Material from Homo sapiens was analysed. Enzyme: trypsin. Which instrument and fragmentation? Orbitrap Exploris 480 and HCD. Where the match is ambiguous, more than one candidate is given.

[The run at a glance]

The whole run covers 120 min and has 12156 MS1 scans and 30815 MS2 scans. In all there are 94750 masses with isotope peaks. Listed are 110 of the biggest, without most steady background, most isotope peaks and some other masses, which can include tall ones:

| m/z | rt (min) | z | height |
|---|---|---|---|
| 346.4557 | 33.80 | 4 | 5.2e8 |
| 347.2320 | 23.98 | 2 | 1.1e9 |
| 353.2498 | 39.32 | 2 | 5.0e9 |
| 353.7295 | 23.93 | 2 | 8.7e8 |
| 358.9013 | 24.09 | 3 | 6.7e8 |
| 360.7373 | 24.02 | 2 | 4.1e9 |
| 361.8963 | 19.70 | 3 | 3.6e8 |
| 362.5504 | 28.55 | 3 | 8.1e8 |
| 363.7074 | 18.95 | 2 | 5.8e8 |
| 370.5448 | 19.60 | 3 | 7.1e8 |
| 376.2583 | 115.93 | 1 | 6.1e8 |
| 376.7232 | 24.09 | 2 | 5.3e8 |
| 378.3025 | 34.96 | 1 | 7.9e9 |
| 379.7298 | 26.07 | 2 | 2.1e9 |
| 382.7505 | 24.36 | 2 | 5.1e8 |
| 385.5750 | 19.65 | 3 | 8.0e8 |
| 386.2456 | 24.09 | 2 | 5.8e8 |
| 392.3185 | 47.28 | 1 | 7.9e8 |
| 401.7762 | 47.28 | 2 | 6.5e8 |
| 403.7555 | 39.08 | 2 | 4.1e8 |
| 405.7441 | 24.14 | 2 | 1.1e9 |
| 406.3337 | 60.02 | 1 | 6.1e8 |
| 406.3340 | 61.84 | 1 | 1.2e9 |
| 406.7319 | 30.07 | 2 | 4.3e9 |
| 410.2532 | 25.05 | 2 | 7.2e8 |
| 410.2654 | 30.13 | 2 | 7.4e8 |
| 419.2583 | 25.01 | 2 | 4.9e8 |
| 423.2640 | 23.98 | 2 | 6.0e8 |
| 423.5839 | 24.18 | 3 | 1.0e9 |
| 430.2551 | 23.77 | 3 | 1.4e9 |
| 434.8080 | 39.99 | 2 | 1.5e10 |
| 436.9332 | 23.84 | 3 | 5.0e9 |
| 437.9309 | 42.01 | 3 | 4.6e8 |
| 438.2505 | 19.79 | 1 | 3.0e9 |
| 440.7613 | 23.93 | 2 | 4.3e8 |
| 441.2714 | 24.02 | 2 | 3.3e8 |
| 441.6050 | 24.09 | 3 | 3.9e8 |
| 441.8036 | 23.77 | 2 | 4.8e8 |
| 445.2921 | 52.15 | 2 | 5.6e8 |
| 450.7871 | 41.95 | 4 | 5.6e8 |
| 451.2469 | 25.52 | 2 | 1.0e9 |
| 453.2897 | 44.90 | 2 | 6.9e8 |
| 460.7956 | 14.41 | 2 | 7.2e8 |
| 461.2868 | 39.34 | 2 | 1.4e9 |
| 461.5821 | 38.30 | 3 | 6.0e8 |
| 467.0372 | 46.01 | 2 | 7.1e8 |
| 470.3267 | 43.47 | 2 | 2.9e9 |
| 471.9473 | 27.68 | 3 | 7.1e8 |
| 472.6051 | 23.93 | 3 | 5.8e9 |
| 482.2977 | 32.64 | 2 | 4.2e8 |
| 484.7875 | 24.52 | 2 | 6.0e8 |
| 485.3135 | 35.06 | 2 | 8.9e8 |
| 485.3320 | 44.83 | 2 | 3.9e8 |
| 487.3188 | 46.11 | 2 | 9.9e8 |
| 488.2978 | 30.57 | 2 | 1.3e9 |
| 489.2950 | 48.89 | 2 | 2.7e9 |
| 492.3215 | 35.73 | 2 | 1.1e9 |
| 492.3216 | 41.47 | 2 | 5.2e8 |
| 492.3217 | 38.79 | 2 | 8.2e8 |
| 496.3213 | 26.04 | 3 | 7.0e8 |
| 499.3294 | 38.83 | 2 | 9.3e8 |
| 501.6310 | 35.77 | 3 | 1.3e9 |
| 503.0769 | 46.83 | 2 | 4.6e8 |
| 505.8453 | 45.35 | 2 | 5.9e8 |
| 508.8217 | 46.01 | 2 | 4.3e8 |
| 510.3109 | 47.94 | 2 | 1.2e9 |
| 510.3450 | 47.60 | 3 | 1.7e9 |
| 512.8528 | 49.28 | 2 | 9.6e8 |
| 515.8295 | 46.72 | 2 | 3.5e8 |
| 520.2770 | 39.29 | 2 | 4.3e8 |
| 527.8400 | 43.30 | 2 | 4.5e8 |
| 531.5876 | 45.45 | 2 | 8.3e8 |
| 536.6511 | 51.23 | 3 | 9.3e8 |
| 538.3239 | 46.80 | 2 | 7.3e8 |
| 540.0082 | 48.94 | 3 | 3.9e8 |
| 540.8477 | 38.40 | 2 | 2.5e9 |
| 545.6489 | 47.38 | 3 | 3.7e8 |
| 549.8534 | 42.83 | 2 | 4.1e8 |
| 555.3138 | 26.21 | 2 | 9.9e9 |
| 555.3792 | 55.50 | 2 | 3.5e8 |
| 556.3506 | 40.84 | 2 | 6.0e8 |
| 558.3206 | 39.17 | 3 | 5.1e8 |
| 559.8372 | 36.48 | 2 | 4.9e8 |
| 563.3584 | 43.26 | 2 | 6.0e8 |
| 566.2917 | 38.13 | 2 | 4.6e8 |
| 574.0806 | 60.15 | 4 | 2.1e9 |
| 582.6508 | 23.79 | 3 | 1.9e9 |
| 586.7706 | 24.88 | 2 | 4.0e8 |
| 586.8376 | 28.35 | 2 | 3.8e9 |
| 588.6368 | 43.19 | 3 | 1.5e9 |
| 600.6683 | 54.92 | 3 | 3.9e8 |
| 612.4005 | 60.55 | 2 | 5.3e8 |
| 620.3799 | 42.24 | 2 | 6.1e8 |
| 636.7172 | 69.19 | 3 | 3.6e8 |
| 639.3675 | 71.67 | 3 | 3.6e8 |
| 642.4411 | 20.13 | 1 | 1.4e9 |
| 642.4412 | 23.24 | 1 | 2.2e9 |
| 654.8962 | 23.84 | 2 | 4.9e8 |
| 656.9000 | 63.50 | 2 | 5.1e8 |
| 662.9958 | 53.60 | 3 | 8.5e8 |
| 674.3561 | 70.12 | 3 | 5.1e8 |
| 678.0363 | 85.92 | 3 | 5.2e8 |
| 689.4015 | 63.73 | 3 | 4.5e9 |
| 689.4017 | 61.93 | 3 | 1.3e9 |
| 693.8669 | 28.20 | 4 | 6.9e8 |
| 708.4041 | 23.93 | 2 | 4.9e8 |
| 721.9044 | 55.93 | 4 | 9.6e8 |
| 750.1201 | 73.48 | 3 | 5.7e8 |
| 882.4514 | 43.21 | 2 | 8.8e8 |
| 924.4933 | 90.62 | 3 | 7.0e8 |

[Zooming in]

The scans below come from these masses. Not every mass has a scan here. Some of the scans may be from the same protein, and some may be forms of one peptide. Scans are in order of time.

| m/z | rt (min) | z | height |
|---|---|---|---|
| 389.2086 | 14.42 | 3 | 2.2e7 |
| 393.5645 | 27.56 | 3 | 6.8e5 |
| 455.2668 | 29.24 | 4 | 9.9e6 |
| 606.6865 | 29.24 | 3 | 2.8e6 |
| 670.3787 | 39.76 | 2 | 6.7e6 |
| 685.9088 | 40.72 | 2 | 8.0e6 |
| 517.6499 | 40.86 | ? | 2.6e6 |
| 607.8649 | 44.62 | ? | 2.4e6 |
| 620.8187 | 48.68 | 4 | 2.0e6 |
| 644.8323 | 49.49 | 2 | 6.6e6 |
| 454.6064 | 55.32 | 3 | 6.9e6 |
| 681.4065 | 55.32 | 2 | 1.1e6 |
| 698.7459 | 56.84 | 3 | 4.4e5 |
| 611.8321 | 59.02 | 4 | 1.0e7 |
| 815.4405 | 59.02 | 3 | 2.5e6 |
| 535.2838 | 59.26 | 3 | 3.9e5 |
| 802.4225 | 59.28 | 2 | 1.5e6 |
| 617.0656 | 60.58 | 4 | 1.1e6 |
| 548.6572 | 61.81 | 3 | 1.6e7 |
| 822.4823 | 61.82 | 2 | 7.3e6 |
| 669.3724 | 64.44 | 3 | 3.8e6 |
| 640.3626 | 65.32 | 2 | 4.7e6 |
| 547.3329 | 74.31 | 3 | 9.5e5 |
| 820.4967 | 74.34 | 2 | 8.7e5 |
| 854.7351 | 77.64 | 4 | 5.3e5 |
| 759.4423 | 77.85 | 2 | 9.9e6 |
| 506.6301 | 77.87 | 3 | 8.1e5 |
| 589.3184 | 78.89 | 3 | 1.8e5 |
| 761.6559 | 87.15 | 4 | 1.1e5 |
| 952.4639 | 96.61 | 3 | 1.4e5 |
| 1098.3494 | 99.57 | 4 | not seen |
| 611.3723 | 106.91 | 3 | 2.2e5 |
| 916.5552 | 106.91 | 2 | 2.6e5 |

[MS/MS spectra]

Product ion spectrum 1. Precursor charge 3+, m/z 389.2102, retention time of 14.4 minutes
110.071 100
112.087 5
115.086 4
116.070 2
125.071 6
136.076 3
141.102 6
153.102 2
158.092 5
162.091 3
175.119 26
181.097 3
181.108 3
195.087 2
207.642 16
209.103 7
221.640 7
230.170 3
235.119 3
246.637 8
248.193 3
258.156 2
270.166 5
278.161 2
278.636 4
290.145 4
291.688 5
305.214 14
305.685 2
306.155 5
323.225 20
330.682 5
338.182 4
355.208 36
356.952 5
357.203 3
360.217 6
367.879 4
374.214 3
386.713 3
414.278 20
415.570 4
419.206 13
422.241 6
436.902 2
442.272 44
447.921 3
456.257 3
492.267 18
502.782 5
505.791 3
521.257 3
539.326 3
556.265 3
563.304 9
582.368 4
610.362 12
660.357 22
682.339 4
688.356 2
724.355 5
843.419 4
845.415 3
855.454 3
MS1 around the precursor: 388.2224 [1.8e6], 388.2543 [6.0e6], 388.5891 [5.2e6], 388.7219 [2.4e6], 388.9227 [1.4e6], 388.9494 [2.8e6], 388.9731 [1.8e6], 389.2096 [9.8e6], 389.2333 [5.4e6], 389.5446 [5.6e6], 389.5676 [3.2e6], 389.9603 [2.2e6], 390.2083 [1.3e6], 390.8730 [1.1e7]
First choice: (tmtpro)-HPAHPM(ox)R
How sure: 90%
Ions assigned: 175.119 [y1], 419.206 [y3], 556.265 [y4], 278.636 [y4^2], 724.355 [y6], 442.272 [b1], 221.640 [b1^2], 539.326 [b2], 270.166 [b2^2], 610.362 [b3], 305.685 [b3^2], 374.214 [b4^2], 158.092 [y1-NH3], 258.156 [y2-CH4SO], 355.208 [y3-CH4SO], 492.267 [y4-CH4SO], 246.637 [y4-CH4SO^2], 563.304 [y5-CH4SO], 660.357 [y6-CH4SO], 414.278 [a1], 582.368 [a3], 367.879 [precursor-CH4SO^3], 181.108 [internal AH-CO], 209.103 [internal AH], 235.119 [internal HP], 306.155 [internal PAH], 110.071 [immonium H], 112.087 [immonium R-NH3], 305.214 [whole tag]

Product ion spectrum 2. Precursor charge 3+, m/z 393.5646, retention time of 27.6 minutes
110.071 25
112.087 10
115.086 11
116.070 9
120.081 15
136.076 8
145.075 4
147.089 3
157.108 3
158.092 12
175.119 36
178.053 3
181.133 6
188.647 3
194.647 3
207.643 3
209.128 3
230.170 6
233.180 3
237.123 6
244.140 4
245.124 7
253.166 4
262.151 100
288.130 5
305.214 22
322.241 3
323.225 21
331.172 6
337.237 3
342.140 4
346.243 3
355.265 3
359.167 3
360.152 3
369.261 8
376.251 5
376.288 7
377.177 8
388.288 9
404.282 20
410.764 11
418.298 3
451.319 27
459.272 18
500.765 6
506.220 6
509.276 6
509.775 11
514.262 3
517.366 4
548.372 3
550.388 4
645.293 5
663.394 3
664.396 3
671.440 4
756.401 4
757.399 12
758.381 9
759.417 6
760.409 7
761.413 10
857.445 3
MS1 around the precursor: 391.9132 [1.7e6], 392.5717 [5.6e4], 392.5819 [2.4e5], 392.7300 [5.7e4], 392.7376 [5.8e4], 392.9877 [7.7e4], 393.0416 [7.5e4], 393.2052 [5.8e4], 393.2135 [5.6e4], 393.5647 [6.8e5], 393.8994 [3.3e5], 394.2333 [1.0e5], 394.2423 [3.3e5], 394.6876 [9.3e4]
First choice: (tmtpro)-VLREDSR
How sure: 99%
Ions assigned: 175.119 [y1], 262.151 [y2], 377.177 [y3], 506.220 [y4], 404.282 [b1], 517.366 [b2], 337.237 [b3^2], 459.272 [b5^2], 157.108 [y1-H2O], 158.092 [y1-NH3], 244.140 [y2-H2O], 245.124 [y2-NH3], 359.167 [y3-H2O], 360.152 [y3-NH3], 645.293 [y5-NH3], 757.399 [y6-H2O], 758.381 [y6-NH3], 376.288 [a1], 514.262 [internal LRED], 112.087 [immonium R-NH3], 305.214 [whole tag]

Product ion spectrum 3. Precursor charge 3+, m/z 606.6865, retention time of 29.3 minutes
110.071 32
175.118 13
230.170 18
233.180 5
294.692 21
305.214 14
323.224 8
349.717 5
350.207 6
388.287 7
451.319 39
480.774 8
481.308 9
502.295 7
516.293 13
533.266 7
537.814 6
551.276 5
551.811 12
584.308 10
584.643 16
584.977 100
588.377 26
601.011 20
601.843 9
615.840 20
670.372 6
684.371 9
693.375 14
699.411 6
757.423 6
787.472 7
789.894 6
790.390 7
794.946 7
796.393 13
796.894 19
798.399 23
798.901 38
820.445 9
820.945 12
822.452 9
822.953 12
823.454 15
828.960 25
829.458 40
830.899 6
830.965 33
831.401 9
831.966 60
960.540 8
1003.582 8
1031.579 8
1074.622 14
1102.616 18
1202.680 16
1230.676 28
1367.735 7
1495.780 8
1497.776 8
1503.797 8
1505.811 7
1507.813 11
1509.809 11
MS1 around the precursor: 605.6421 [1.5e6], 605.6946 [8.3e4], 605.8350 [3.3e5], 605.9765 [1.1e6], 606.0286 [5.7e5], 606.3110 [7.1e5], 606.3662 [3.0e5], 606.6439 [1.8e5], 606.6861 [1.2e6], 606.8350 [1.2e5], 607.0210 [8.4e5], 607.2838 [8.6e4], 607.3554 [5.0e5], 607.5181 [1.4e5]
First choice: (tmtpro)-RLEEQAAQHK(tmtpro)
How sure: 99%
Ions assigned: 451.319 [y1], 588.377 [y2], 294.692 [y2^2], 787.472 [y4], 960.540 [b5], 480.774 [b5^2], 1031.579 [b6], 516.293 [b6^2], 1102.616 [b7], 551.811 [b7^2], 1230.676 [b8], 615.840 [b8^2], 1367.735 [b9], 684.371 [b9^2], 699.411 [y3-NH3], 350.207 [y3-NH3^2], 670.372 [y9-H2O^2], 1003.582 [a6], 1074.622 [a7], 1202.680 [a8], 601.011 [precursor-NH3^3], 110.071 [immonium H], 305.214 [whole tag]

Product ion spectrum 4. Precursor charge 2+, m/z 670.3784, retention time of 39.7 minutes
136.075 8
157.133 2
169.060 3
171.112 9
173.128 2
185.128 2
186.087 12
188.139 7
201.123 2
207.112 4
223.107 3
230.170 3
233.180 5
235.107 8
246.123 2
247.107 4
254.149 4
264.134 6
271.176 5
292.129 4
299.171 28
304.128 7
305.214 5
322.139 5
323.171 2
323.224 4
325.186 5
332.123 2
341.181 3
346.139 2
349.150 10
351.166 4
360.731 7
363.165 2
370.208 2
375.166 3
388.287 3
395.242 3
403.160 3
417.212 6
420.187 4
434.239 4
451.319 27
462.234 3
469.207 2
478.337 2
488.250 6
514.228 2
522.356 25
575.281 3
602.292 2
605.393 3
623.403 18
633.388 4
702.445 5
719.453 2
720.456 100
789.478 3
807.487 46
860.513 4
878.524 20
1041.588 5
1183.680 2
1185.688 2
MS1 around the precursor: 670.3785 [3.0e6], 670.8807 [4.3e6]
First choice: LGQYASPTAK(tmtpro)
How sure: 99%
Ions assigned: 451.319 [y1], 522.356 [y2], 623.403 [y3], 720.456 [y4], 807.487 [y5], 878.524 [y6], 1041.588 [y7], 171.112 [b2], 299.171 [b3], 462.234 [b4], 605.393 [y3-H2O], 702.445 [y4-H2O], 789.478 [y5-H2O], 395.242 [y5-H2O^2], 860.513 [y6-H2O], 602.292 [b6-H2O], 271.176 [a3], 434.239 [a4], 186.087 [internal GQ], 207.112 [internal YA-CO], 235.107 [internal YA], 264.134 [internal QY-CO], 292.129 [internal QY], 304.128 [internal YAS-H2O], 322.139 [internal YAS], 349.150 [internal GQY], 363.165 [internal QYA], 420.187 [internal GQYA], 136.075 [immonium Y], 305.214 [whole tag]

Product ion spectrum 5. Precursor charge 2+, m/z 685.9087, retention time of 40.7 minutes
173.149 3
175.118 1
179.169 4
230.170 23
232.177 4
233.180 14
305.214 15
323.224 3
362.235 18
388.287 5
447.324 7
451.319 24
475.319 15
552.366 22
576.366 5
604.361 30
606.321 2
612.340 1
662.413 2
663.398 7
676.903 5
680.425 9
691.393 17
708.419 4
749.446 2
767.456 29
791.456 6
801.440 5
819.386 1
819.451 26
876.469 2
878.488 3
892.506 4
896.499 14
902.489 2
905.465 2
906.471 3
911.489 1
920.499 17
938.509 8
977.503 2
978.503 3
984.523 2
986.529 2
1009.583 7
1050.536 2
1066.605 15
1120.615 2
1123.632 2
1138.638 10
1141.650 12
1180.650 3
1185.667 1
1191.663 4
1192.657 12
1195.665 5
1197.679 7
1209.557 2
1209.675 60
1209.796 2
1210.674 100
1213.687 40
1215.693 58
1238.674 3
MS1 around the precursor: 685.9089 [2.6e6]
First choice: (tmtpro)-GLESQTK(tmtpro)
How sure: 99%
Ions assigned: 451.319 [y1], 552.366 [y2], 680.425 [y3], 767.456 [y4], 896.499 [y5], 1009.583 [y6], 362.235 [b1], 475.319 [b2], 604.361 [b3], 691.393 [b4], 819.451 [b5], 920.499 [b6], 662.413 [y3-H2O], 663.398 [y3-NH3], 749.446 [y4-H2O], 878.488 [y5-H2O], 801.440 [b5-H2O], 902.489 [b6-H2O], 447.324 [a2], 576.366 [a3], 791.456 [a5], 892.506 [a6], 676.903 [precursor-H2O^2], 305.214 [whole tag]

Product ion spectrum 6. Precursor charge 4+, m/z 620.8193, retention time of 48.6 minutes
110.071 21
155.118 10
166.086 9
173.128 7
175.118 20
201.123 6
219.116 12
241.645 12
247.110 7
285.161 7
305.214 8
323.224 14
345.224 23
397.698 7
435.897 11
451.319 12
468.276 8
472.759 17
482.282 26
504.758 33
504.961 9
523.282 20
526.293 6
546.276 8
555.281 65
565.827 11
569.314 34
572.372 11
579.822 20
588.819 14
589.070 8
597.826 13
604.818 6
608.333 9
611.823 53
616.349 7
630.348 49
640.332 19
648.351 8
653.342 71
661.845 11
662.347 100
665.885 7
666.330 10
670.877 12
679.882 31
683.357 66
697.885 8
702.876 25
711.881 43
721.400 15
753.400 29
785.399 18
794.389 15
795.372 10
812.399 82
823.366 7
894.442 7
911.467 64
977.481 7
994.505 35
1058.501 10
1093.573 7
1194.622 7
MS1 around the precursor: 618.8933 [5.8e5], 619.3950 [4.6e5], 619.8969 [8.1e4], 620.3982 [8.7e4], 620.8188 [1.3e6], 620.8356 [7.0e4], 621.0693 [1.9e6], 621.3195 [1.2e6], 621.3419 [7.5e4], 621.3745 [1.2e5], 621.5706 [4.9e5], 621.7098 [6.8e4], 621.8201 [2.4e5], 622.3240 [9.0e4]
First choice: (tmtpro)-M(ox)RPSTDTITVM(ox)VENSHGLR
How sure: 99%
Ions assigned: 175.118 [y1], 345.224 [y3], 482.282 [y4], 241.645 [y4^2], 569.314 [y5], 285.161 [y5^2], 683.357 [y6], 812.399 [y7], 911.467 [y8], 1058.501 [y9], 794.389 [y14^2], 504.758 [b6^2], 555.281 [b7^2], 611.823 [b8^2], 662.347 [b9^2], 711.881 [b10^2], 785.399 [b11^2], 666.330 [y6-NH3], 795.372 [y7-NH3], 397.698 [y7-H2O^2], 894.442 [y8-NH3], 994.505 [y9-CH4SO], 1093.573 [y10-CH4SO], 1194.622 [y11-CH4SO], 546.276 [b7-H2O^2], 653.342 [b9-H2O^2], 702.876 [b10-H2O^2], 604.818 [precursor-CH4SO^4], 173.128 [internal TV-CO], 201.123 [internal TV], 219.116 [internal VM(ox)-CO], 247.110 [internal VM(ox)], 110.071 [immonium H], 305.214 [whole tag]

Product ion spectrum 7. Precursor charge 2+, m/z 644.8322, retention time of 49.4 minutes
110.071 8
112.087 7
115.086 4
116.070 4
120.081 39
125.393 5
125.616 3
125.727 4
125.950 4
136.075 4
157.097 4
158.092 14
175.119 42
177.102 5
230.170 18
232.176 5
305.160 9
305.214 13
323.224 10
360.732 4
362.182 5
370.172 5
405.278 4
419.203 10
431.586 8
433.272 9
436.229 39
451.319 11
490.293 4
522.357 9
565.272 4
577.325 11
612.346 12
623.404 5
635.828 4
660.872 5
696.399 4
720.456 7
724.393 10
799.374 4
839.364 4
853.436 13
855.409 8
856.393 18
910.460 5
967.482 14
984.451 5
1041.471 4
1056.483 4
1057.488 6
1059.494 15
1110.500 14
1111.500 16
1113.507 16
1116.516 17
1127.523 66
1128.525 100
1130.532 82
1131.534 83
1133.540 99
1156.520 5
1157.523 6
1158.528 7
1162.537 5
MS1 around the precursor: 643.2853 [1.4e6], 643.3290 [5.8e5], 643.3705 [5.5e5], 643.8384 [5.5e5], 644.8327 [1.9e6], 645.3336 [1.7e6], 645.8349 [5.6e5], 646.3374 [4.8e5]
First choice: (tmtpro)-QGSFQ(deam)GGFR
How sure: 99%
Ions assigned: 175.119 [y1], 436.229 [y4], 565.272 [y5], 799.374 [y7], 856.393 [y8], 433.272 [b1], 490.293 [b2], 577.325 [b3], 724.393 [b4], 853.436 [b5], 910.460 [b6], 967.482 [b7], 158.092 [y1-NH3], 305.160 [y2-NH3], 362.182 [y3-NH3], 419.203 [y4-NH3], 839.364 [y8-NH3], 405.278 [a1], 696.399 [a4], 635.828 [precursor-H2O^2], 112.087 [immonium R-NH3], 120.081 [immonium F], 305.214 [whole tag]

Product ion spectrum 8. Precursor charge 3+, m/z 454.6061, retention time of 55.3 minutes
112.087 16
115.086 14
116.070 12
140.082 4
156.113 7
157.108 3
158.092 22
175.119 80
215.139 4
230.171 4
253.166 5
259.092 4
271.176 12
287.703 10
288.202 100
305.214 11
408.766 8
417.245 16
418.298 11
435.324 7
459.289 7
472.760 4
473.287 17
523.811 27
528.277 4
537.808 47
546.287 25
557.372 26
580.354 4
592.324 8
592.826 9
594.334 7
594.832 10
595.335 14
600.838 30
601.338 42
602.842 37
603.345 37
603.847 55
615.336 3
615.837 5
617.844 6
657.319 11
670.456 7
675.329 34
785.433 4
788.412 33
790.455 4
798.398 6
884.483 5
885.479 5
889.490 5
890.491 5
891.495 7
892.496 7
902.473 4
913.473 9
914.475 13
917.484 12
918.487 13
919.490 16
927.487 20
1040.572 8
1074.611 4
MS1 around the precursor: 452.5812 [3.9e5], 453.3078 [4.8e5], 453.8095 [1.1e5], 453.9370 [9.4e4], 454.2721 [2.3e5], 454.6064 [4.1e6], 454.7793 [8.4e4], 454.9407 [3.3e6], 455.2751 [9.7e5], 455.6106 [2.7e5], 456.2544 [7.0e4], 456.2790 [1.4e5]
First choice: (tmtpro)-LRIEEEIR
How sure: 99%
Ions assigned: 175.119 [y1], 288.202 [y2], 417.245 [y3], 546.287 [y4], 675.329 [y5], 788.412 [y6], 472.760 [y7^2], 418.298 [b1], 287.703 [b2^2], 408.766 [b4^2], 473.287 [b5^2], 1074.611 [b6], 537.808 [b6^2], 157.108 [y1-H2O], 158.092 [y1-NH3], 271.176 [y2-NH3], 528.277 [y4-H2O], 657.319 [y5-H2O], 927.487 [y7-NH3], 557.372 [b2-NH3], 670.456 [b3-NH3], 259.092 [internal EE], 112.087 [immonium R-NH3], 305.214 [whole tag]

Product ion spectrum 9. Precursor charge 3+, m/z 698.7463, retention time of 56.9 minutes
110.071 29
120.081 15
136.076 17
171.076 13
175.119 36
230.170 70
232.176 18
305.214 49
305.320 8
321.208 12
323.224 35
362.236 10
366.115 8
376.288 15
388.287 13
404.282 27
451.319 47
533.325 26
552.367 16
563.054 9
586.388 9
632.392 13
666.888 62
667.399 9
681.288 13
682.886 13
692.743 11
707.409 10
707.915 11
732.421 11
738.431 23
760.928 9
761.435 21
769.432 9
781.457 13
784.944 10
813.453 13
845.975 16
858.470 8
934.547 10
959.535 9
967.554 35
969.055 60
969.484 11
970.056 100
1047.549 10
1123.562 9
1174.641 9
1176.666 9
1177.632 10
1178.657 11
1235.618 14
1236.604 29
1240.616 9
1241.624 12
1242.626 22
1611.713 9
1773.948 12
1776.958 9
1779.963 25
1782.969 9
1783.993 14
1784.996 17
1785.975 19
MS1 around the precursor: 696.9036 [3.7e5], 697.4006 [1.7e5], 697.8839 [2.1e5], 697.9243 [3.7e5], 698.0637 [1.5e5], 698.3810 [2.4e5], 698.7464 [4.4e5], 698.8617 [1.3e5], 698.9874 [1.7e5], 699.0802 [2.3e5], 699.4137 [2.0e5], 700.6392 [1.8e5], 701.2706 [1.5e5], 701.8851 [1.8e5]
First choice: (tmtpro)-VQ(deam)VEYK(tmtpro)GETK(tmtpro)
How sure: 99%
Ions assigned: 451.319 [y1], 552.367 [y2], 738.431 [y4], 667.399 [y6^2], 781.457 [y8^2], 845.975 [y9^2], 404.282 [b1], 533.325 [b2], 632.392 [b3], 761.435 [b4], 707.409 [b7^2], 813.453 [b9-H2O^2], 376.288 [a1], 692.743 [precursor-H2O^3], 136.076 [immonium Y], 305.214 [whole tag], 707.915 [b7^2+i]

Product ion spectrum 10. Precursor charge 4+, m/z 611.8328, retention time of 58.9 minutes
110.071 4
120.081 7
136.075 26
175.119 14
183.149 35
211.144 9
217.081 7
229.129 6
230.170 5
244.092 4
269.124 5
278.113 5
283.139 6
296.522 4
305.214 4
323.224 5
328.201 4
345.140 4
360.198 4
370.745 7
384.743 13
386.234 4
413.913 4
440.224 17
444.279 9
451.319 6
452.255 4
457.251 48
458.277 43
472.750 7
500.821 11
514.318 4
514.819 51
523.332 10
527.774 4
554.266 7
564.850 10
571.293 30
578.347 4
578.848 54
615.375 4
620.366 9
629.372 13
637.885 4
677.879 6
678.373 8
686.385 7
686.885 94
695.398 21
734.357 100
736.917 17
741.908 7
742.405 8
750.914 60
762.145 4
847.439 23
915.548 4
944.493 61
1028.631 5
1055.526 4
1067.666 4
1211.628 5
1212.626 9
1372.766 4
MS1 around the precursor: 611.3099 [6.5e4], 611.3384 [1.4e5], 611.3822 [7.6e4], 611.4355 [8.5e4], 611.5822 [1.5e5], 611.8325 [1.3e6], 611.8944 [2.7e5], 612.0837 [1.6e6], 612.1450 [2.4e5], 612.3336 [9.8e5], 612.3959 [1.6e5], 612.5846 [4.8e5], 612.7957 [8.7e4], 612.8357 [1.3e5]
First choice: (tmtpro)-RGHLFLQTDQPIYNPGQR
How sure: 99%
Ions assigned: 175.119 [y1], 360.198 [y3], 457.251 [y4], 229.129 [y4^2], 571.293 [y5], 734.357 [y6], 847.439 [y7], 944.493 [y8], 472.750 [y8^2], 328.201 [b3^2], 384.743 [b4^2], 915.548 [b5], 458.277 [b5^2], 1028.631 [b6], 514.819 [b6^2], 578.848 [b7^2], 386.234 [b7^3], 629.372 [b8^2], 1372.766 [b9], 686.885 [b9^2], 750.914 [b10^2], 440.224 [y4-NH3], 554.266 [y5-NH3], 1055.526 [y9-NH3], 620.366 [b8-H2O^2], 677.879 [b9-H2O^2], 678.373 [b9-NH3^2], 741.908 [b10-H2O^2], 742.405 [b10-NH3^2], 183.149 [internal PI-CO], 211.144 [internal PI], 217.081 [internal TD], 244.092 [internal DQ], 269.124 [internal NPG], 278.113 [internal YN], 283.139 [internal PGQ], 345.140 [internal QTD], 110.071 [immonium H], 120.081 [immonium F], 136.075 [immonium Y], 305.214 [whole tag]

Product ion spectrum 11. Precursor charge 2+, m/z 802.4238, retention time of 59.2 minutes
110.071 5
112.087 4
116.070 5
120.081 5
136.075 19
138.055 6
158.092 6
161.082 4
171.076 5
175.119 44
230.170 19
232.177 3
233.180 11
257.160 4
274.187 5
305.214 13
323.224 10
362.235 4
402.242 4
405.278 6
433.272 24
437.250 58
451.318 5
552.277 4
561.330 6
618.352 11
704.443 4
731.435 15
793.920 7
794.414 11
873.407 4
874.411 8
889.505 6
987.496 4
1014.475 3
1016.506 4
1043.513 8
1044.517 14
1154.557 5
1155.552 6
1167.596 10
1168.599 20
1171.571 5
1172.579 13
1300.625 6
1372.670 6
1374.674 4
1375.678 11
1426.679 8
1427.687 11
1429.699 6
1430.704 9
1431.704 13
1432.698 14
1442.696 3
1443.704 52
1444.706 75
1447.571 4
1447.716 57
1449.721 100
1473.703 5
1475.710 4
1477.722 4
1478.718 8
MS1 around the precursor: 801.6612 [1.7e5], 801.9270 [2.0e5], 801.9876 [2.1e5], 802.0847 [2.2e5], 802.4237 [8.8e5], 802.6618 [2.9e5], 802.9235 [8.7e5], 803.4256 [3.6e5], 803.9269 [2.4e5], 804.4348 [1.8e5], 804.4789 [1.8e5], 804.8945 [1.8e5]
First choice: (tmtpro)-QQGLASYDYVR
How sure: 99%
Ions assigned: 175.119 [y1], 274.187 [y2], 437.250 [y3], 552.277 [y4], 873.407 [y7], 1043.513 [y9], 1171.571 [y10], 433.272 [b1], 561.330 [b2], 618.352 [b3], 731.435 [b4], 889.505 [b6], 1167.596 [b8], 158.092 [y1-NH3], 257.160 [y2-NH3], 405.278 [a1], 112.087 [immonium R-NH3], 136.075 [immonium Y], 305.214 [whole tag]

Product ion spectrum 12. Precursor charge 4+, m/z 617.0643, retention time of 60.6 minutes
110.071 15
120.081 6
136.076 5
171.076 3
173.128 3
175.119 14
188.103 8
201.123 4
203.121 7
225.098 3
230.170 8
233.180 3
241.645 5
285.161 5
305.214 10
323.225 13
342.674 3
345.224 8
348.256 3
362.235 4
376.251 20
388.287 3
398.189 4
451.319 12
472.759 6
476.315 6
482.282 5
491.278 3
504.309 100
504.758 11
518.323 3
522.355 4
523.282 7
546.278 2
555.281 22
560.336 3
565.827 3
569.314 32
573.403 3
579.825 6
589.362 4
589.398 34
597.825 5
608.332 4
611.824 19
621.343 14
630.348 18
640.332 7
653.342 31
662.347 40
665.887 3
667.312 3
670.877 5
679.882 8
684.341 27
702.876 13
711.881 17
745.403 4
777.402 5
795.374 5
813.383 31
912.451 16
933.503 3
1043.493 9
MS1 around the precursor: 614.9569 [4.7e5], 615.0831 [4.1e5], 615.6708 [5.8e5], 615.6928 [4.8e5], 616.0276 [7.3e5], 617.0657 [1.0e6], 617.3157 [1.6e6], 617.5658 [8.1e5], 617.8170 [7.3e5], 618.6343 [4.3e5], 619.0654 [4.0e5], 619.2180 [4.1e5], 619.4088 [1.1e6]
Against scan 6, this peptide measures about 15.02 Da lighter. The peaks in common include that scan's b9^2, b10^2, y1, y3, y4, y4^2, y5 and y5^2. Shifted by that mass: scan 6's y9 to 1043.493.
First choice: (tmtpro)-M(ox)RPSTDTITVMVEN(deam)SHGLR
How sure: 85%
Alternatives: (tmtpro)-MRP(ox)STDTITVMVEN(deam)SHGLR (10%)
Same sequence; the site is what is uncertain.
Ions assigned (first sequence): 175.119 [y1], 345.224 [y3], 482.282 [y4], 241.645 [y4^2], 569.314 [y5], 285.161 [y5^2], 684.341 [y6], 342.674 [y6^2], 813.383 [y7], 912.451 [y8], 1043.493 [y9], 504.758 [b6^2], 555.281 [b7^2], 611.824 [b8^2], 662.347 [b9^2], 711.881 [b10^2], 777.402 [b11^2], 667.312 [y6-NH3], 795.374 [y7-H2O], 398.189 [y7-H2O^2], 546.278 [b7-H2O^2], 653.342 [b9-H2O^2], 702.876 [b10-H2O^2], 173.128 [internal TV-CO], 201.123 [internal TV], 225.098 [internal SH], 110.071 [immonium H], 305.214 [whole tag]

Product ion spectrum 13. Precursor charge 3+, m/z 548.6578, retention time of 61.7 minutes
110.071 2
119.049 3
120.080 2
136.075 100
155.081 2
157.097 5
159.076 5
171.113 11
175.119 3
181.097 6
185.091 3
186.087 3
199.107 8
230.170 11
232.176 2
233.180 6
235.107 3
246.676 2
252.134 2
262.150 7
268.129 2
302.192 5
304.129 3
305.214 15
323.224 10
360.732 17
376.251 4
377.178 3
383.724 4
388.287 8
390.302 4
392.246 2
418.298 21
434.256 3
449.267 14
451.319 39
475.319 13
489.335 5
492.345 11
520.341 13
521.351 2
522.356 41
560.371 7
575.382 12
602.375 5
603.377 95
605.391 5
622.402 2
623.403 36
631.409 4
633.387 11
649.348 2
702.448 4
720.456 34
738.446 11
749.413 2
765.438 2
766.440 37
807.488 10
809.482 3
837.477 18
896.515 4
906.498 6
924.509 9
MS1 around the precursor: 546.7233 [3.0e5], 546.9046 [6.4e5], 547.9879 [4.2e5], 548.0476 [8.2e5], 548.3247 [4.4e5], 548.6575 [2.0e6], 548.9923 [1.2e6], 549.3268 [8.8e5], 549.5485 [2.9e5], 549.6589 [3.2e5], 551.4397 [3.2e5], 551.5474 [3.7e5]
Relative to scan 4, this peptide measures about 304.21 Da heavier. Recurring here: that scan's y1, y2, y3, y4 and y5. Shifted by that mass: that scan's b2 to 475.319, b3 to 603.377, b4 to 766.440.
First choice: (tmtpro)-LGQYASPTAK(tmtpro)
How sure: 99%
Ions assigned: 451.319 [y1], 522.356 [y2], 623.403 [y3], 720.456 [y4], 360.732 [y4^2], 807.488 [y5], 418.298 [b1], 475.319 [b2], 603.377 [b3], 766.440 [b4], 837.477 [b5], 924.509 [b6], 605.391 [y3-H2O], 702.448 [y4-H2O], 749.413 [b4-NH3], 906.498 [b6-H2O], 390.302 [a1], 575.382 [a3], 738.446 [a4], 809.482 [a5], 896.515 [a6], 157.097 [internal SP-CO], 159.076 [internal AS], 171.113 [internal PT-CO], 181.097 [internal PT-H2O], 185.091 [internal SP], 186.087 [internal GQ], 199.107 [internal PT], 235.107 [internal YA], 136.075 [immonium Y], 305.214 [whole tag]

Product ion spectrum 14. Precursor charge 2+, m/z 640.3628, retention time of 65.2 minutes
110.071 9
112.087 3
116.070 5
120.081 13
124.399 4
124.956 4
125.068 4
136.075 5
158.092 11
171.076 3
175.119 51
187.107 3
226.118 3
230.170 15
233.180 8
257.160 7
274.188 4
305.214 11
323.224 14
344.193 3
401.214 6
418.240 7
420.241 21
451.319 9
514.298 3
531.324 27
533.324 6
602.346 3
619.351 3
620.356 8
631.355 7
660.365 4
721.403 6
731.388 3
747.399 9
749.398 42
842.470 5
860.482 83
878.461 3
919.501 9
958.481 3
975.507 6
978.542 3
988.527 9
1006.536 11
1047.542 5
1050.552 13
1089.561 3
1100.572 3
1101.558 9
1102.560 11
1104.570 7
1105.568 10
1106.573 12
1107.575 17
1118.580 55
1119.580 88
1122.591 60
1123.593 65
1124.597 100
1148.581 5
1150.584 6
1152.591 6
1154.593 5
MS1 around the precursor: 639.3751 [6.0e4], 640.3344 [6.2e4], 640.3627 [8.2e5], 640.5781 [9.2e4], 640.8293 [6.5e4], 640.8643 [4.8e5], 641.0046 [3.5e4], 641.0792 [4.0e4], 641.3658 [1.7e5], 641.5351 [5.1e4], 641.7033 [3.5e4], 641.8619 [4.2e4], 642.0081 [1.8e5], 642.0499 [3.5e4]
First choice: (tmtpro)-DLSELGSVR
How sure: 99%
Ions assigned: 175.119 [y1], 274.188 [y2], 418.240 [y4], 531.324 [y5], 660.365 [y6], 747.399 [y7], 860.482 [y8], 420.241 [b1], 533.324 [b2], 620.356 [b3], 749.398 [b4], 919.501 [b6], 1006.536 [b7], 158.092 [y1-NH3], 257.160 [y2-NH3], 344.193 [y3-NH3], 401.214 [y4-NH3], 514.298 [y5-NH3], 842.470 [y8-H2O], 602.346 [b3-H2O], 731.388 [b4-H2O], 988.527 [b7-H2O], 721.403 [a4], 978.542 [a7], 631.355 [precursor-H2O^2], 112.087 [immonium R-NH3], 305.214 [whole tag]

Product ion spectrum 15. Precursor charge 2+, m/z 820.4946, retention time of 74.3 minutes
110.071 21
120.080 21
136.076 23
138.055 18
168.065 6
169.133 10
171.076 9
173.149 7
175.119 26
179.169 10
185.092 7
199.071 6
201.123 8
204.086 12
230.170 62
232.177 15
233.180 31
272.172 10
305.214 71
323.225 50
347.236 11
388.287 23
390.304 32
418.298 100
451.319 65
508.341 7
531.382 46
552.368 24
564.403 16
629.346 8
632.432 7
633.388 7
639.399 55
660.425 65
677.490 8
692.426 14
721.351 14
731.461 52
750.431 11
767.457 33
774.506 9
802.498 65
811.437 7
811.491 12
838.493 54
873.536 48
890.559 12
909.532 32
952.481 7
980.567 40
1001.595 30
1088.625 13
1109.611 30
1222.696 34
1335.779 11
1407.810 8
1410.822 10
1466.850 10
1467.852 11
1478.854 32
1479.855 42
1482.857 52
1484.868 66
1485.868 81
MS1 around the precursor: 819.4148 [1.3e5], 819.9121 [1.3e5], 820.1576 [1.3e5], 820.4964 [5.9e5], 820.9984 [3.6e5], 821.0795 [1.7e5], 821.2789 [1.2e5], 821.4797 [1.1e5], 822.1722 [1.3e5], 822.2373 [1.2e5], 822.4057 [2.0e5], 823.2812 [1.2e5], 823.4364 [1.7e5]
First choice: (tmtpro)-LLEAAAQSTK(tmtpro)
How sure: 99%
Ions assigned: 451.319 [y1], 552.368 [y2], 639.399 [y3], 767.457 [y4], 838.493 [y5], 909.532 [y6], 980.567 [y7], 1109.611 [y8], 1222.696 [y9], 418.298 [b1], 531.382 [b2], 660.425 [b3], 731.461 [b4], 802.498 [b5], 873.536 [b6], 1001.595 [b7], 1088.625 [b8], 750.431 [y4-NH3], 390.304 [a1], 632.432 [a3], 774.506 [a5], 811.491 [precursor-H2O^2], 305.214 [whole tag]

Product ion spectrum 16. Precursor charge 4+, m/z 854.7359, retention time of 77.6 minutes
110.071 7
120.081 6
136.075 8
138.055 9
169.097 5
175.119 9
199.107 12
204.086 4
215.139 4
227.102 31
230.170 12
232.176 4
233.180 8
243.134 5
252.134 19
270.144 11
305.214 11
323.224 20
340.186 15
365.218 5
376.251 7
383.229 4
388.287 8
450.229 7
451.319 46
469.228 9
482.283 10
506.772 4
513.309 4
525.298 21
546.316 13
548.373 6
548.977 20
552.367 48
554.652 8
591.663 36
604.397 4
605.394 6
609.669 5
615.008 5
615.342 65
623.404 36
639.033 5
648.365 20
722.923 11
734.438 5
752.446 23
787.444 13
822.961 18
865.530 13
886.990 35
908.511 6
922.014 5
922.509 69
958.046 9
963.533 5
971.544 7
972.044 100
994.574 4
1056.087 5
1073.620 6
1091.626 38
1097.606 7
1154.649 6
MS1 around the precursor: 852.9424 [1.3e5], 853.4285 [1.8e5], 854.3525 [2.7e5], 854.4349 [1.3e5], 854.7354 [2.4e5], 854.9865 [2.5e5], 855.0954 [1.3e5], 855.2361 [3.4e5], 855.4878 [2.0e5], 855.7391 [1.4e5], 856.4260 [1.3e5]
First choice: (tmtpro)-AHEEQLK(tmtpro)EAQAVPATLPELEATK(tmtpro)
How sure: 99%
Ions assigned: 451.319 [y1], 552.367 [y2], 623.404 [y3], 752.446 [y4], 865.530 [y5], 994.574 [y6], 1091.626 [y7], 546.316 [y7^2], 376.251 [b1], 513.309 [b2], 450.229 [b5^2], 506.772 [b6^2], 722.923 [b7^2], 482.283 [b7^3], 787.444 [b8^2], 525.298 [b8^3], 822.961 [b9^2], 548.977 [b9^3], 886.990 [b10^2], 591.663 [b10^3], 922.509 [b11^2], 615.342 [b11^3], 972.044 [b12^2], 648.365 [b12^3], 1056.087 [b14^2], 605.394 [y3-H2O], 734.438 [y4-H2O], 1073.620 [y7-H2O], 963.533 [b12-NH3^2], 1097.606 [b15-H2O^2], 1154.649 [b16-NH3^2], 169.097 [internal PA], 199.107 [internal PE-CO], 215.139 [internal TL], 227.102 [internal PE], 243.134 [internal EL], 252.134 [internal PAT-H2O], 270.144 [internal PAT], 340.186 [internal LPE], 383.229 [internal PATL], 469.228 [internal PELE], 110.071 [immonium H], 305.214 [whole tag]

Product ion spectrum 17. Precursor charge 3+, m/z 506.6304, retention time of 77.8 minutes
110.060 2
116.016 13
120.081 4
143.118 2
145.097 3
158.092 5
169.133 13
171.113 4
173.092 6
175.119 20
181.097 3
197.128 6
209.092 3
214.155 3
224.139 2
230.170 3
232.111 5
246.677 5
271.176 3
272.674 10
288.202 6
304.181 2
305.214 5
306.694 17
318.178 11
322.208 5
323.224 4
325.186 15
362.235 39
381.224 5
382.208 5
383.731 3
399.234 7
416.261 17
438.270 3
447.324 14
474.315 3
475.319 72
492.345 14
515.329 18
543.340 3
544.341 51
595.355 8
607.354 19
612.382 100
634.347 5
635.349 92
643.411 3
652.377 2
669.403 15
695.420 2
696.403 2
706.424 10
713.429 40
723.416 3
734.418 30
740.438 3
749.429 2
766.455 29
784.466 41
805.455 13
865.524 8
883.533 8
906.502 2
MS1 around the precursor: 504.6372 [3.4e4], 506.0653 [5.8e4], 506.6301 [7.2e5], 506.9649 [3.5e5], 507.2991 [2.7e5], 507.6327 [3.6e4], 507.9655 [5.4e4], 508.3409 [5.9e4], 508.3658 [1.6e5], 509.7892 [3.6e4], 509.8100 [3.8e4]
First choice: (tmtpro)-GLC(cam)VATPVQLR
How sure: 99%
Ions assigned: 175.119 [y1], 288.202 [y2], 416.261 [y3], 515.329 [y4], 612.382 [y5], 306.694 [y5^2], 713.429 [y6], 784.466 [y7], 883.533 [y8], 362.235 [b1], 475.319 [b2], 635.349 [b3], 734.418 [b4], 805.455 [b5], 906.502 [b6], 158.092 [y1-NH3], 271.176 [y2-NH3], 399.234 [y3-NH3], 595.355 [y5-NH3], 695.420 [y6-H2O], 696.403 [y6-NH3], 766.455 [y7-H2O], 383.731 [y7-H2O^2], 865.524 [y8-H2O], 447.324 [a2], 607.354 [a3], 706.424 [a4], 143.118 [internal VA-CO], 145.097 [internal AT-CO], 169.133 [internal PV-CO], 171.113 [internal VA], 173.092 [internal AT], 197.128 [internal PV], 325.186 [internal PVQ], 438.270 [internal PVQL], 305.214 [whole tag]

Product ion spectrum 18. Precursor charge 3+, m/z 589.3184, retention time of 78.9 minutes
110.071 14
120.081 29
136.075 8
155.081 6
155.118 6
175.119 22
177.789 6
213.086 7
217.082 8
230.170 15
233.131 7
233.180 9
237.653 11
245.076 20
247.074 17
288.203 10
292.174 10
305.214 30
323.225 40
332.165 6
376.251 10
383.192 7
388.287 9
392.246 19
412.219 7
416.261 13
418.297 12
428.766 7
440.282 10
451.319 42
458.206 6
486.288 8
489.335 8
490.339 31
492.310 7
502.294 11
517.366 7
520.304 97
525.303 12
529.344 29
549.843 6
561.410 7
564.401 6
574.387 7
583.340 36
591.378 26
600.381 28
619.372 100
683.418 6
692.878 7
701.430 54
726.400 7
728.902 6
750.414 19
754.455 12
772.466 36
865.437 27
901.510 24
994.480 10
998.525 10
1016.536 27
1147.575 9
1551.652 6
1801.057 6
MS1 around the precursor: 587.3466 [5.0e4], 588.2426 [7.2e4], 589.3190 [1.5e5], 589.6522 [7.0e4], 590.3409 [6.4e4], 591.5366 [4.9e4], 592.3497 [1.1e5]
First choice: (tmtpro)-SQVMDEATALQLR
How sure: 99%
Ions assigned: 175.119 [y1], 288.203 [y2], 416.261 [y3], 529.344 [y4], 600.381 [y5], 701.430 [y6], 772.466 [y7], 901.510 [y8], 1016.536 [y9], 1147.575 [y10], 392.246 [b1], 520.304 [b2], 619.372 [b3], 750.414 [b4], 865.437 [b5], 994.480 [b6], 683.418 [y6-H2O], 754.455 [y7-H2O], 998.525 [y9-H2O], 502.294 [b2-H2O], 492.310 [a2], 591.378 [a3], 217.082 [internal DE-CO], 245.076 [internal DE], 247.074 [internal MD], 305.214 [whole tag]

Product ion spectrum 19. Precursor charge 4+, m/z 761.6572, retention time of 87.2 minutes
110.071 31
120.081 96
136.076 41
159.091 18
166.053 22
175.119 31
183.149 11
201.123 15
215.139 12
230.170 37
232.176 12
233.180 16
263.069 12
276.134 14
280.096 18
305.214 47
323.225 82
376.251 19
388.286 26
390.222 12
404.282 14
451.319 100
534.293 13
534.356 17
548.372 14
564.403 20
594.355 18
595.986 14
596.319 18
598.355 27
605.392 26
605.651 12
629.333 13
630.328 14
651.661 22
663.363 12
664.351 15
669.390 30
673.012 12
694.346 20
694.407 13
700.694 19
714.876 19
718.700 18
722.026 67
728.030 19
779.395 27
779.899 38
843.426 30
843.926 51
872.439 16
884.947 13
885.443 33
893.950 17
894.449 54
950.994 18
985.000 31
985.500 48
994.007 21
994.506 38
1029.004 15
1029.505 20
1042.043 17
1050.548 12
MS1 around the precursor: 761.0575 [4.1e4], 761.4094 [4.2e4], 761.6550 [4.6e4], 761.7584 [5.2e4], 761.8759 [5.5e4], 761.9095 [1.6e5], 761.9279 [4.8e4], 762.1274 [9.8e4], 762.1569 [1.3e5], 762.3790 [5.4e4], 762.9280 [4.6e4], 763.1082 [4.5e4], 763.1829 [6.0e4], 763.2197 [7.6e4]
First choice: (tmtpro)-AVTGYRDPYTEQTISLFQAM(ox)K(tmtpro)
How sure: 99%
Ions assigned: 451.319 [y1], 598.355 [y2], 669.390 [y3], 376.251 [b1], 534.293 [b7^2], 664.351 [b9^2], 714.876 [b10^2], 779.395 [b11^2], 843.426 [b12^2], 893.950 [b13^2], 994.007 [b15^2], 1050.548 [b16^2], 534.356 [y2-CH4SO], 605.392 [y3-CH4SO], 884.947 [b13-H2O^2], 885.443 [b13-NH3^2], 985.000 [b15-H2O^2], 985.500 [b15-NH3^2], 1042.043 [b16-NH3^2], 548.372 [a3], 120.081 [immonium F], 136.076 [immonium Y], 305.214 [whole tag], 779.899 [b11^2+i], 843.926 [b12^2+i], 994.506 [b15^2+i]

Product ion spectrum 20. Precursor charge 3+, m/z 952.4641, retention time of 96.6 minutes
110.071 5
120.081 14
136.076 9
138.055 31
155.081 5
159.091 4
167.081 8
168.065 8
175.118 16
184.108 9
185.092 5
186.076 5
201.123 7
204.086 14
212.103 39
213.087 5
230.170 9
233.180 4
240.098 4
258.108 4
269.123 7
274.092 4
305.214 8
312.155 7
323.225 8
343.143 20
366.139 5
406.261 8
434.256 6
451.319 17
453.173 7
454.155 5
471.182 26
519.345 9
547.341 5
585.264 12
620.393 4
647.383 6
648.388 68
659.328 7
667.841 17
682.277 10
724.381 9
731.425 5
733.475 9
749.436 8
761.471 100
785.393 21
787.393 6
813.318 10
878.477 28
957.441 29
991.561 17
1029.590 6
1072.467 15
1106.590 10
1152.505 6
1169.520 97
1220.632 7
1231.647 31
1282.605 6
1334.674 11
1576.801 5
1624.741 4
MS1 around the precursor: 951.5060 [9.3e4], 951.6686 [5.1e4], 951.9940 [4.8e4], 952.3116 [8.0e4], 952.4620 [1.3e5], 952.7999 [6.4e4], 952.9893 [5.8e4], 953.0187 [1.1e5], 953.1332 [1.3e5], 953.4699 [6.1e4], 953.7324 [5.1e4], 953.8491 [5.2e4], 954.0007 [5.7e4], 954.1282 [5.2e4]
First choice: (tmtpro)-TLEIPGNSDPNMIPDGDFNSYVR
How sure: 99%
Ions assigned: 175.118 [y1], 785.393 [y6], 957.441 [y8], 1072.467 [y9], 1169.520 [y10], 585.264 [y10^2], 1282.605 [y11], 1624.741 [y14], 406.261 [b1], 519.345 [b2], 648.388 [b3], 761.471 [b4], 1029.590 [b7], 1231.647 [b9], 620.393 [a3], 733.475 [a4], 155.081 [internal PG], 184.108 [internal PN-CO], 185.092 [internal DP-CO], 212.103 [internal PN], 213.087 [internal DP], 269.123 [internal PGN], 343.143 [internal PNM], 471.182 [internal PGNSD], 120.081 [immonium F], 136.076 [immonium Y], 305.214 [whole tag]

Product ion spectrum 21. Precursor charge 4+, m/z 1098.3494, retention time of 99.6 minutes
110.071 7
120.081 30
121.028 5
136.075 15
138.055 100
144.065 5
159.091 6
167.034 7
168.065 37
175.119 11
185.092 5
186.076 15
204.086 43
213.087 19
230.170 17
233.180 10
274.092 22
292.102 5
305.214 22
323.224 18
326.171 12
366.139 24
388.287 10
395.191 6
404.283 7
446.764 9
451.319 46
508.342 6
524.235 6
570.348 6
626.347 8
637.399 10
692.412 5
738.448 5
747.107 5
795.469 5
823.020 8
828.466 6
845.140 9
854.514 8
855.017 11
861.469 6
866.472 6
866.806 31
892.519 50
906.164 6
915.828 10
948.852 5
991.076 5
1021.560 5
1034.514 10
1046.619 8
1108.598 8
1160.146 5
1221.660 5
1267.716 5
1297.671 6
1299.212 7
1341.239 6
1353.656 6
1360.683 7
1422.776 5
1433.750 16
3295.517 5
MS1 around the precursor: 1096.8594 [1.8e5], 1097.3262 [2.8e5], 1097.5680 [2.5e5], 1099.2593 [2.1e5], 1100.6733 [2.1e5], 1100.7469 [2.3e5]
First choice: (tmtpro)-K(tmtpro)K(tmtpro)EVYM(ox)PSSIFQDDFVIPDISEPGTWK(tmtpro) with an M+1 precursor
How sure: 95%
Ions assigned: 451.319 [y1], 637.399 [y2], 738.448 [y3], 795.469 [y4], 892.519 [y5], 446.764 [y5^2], 1021.560 [y6], 1108.598 [y7], 1221.660 [y8], 1433.750 [y10], 854.514 [b6^2], 1046.619 [b10^2], 747.107 [b11^3], 1299.212 [b14^2], 866.472 [b14^3], 326.171 [internal IPD], 120.081 [immonium F], 136.075 [immonium Y], 159.091 [immonium W], 305.214 [whole tag], 855.017 [b6^2+i], 866.806 [b14^3+i]

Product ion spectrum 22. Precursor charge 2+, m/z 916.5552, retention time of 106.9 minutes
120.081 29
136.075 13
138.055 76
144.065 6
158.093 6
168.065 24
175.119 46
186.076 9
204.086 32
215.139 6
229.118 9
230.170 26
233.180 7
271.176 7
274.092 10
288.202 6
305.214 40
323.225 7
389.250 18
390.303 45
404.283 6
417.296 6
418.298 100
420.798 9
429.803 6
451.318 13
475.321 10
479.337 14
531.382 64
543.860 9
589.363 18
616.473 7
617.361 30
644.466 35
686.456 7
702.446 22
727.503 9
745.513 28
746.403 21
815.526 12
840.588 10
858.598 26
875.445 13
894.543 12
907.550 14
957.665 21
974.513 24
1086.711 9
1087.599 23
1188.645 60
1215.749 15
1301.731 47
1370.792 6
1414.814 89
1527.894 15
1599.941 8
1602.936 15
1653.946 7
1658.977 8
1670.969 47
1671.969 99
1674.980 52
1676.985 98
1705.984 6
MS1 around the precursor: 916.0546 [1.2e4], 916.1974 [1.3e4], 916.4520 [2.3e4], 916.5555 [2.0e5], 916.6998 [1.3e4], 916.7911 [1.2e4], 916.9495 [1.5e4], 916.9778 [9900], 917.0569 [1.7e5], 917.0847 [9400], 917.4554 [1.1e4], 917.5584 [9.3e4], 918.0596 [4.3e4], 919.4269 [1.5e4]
First choice: (tmtpro)-ILITIVEEVETLR
How sure: 99%
Ions assigned: 175.119 [y1], 288.202 [y2], 389.250 [y3], 617.361 [y5], 746.403 [y6], 875.445 [y7], 974.513 [y8], 1087.599 [y9], 1188.645 [y10], 1301.731 [y11], 1414.814 [y12], 418.298 [b1], 531.382 [b2], 644.466 [b3], 745.513 [b4], 858.598 [b5], 957.665 [b6], 1086.711 [b7], 1215.749 [b8], 158.093 [y1-NH3], 271.176 [y2-NH3], 727.503 [b4-H2O], 840.588 [b5-H2O], 390.303 [a1], 616.473 [a3], 907.550 [precursor-H2O^2], 215.139 [internal IT], 229.118 [internal VE], 305.214 [whole tag]

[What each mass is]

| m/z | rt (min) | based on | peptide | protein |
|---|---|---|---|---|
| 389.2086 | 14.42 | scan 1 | (tmtpro)-HPAHPM(ox)R | PLEC |
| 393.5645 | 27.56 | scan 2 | (tmtpro)-VLREDSR | C4A (or a close relative) |
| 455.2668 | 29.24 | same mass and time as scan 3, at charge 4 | (tmtpro)-RLEEQAAQHK(tmtpro) | PLEC |
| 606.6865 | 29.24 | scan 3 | (tmtpro)-RLEEQAAQHK(tmtpro) | PLEC |
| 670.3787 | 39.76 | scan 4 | LGQYASPTAK(tmtpro) | C4A (or a close relative) |
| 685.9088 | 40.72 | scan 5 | (tmtpro)-GLESQTK(tmtpro) | C4A (or a close relative) |
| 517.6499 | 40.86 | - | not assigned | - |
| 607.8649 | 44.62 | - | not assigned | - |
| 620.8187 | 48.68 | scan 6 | (tmtpro)-M(ox)RPSTDTITVM(ox)VENSHGLR | C4A (or a close relative) |
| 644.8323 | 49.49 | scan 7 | (tmtpro)-QGSFQ(deam)GGFR | C4A (or a close relative) |
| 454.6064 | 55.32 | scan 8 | (tmtpro)-LRIEEEIR | PLEC |
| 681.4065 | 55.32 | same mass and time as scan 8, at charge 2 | (tmtpro)-LRIEEEIR | PLEC |
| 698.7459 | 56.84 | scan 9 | (tmtpro)-VQ(deam)VEYK(tmtpro)GETK(tmtpro) | HSPA8 (or a close relative) |
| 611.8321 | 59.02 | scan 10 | (tmtpro)-RGHLFLQTDQPIYNPGQR | C4A (or a close relative) |
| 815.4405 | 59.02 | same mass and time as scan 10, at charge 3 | (tmtpro)-RGHLFLQTDQPIYNPGQR | C4A (or a close relative) |
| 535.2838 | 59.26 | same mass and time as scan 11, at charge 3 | (tmtpro)-QQGLASYDYVR | PLEC |
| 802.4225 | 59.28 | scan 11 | (tmtpro)-QQGLASYDYVR | PLEC |
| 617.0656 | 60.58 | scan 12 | (tmtpro)-M(ox)RPSTDTITVMVEN(deam)SHGLR (site uncertain) | C4A (or a close relative) |
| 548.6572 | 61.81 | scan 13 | (tmtpro)-LGQYASPTAK(tmtpro) | C4A (or a close relative) |
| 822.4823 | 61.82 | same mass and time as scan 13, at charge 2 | (tmtpro)-LGQYASPTAK(tmtpro) | C4A (or a close relative) |
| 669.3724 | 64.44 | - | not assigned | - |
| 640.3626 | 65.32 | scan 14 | (tmtpro)-DLSELGSVR | PLEC |
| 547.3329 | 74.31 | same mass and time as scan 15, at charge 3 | (tmtpro)-LLEAAAQSTK(tmtpro) | PLEC |
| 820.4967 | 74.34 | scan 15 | (tmtpro)-LLEAAAQSTK(tmtpro) | PLEC |
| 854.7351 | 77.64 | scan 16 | (tmtpro)-AHEEQLK(tmtpro)EAQAVPATLPELEATK(tmtpro) | PLEC |
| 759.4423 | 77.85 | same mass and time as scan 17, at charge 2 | (tmtpro)-GLC(cam)VATPVQLR | C4A (or a close relative) |
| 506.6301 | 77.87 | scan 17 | (tmtpro)-GLC(cam)VATPVQLR | C4A (or a close relative) |
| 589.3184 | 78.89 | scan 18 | (tmtpro)-SQVMDEATALQLR | PLEC |
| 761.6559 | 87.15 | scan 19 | (tmtpro)-AVTGYRDPYTEQTISLFQAM(ox)K(tmtpro) | PLEC |
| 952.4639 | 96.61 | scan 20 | (tmtpro)-TLEIPGNSDPNMIPDGDFNSYVR | C4A (or a close relative) |
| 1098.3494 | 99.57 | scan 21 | (tmtpro)-K(tmtpro)K(tmtpro)EVYM(ox)PSSIFQDDFVIPDISEPGTWK(tmtpro) with an M+1 precursor | C4A (or a close relative) |
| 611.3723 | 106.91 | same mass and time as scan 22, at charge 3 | (tmtpro)-ILITIVEEVETLR | PLEC |
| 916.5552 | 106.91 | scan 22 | (tmtpro)-ILITIVEEVETLR | PLEC |

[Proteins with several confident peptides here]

- Scans 1, 3, 8, 11, 14, 15, 16, 18, 19 and 22: 10 peptides of Plectin (PLEC, Q15149). These scans cover residues 935-941, 1244-1266, 1585-1592, 2016-2025, 3424-3436, 3477-3485, 3771-3781, 3904-3924, 4037-4049 and 4600-4609 of its 4684 residues.
- Scans 2, 4, 5, 6, 7, 10, 12, 13, 17, 20 and 21: 9 peptides of Complement C4-A (C4A, P0C0L4). These scans cover residues 138-155, 167-185, 188-214, 298-304, 691-700, 818-828, 957-979, 1292-1300 and 1631-1637 of its 1744 residues. Each could also come from a close relative.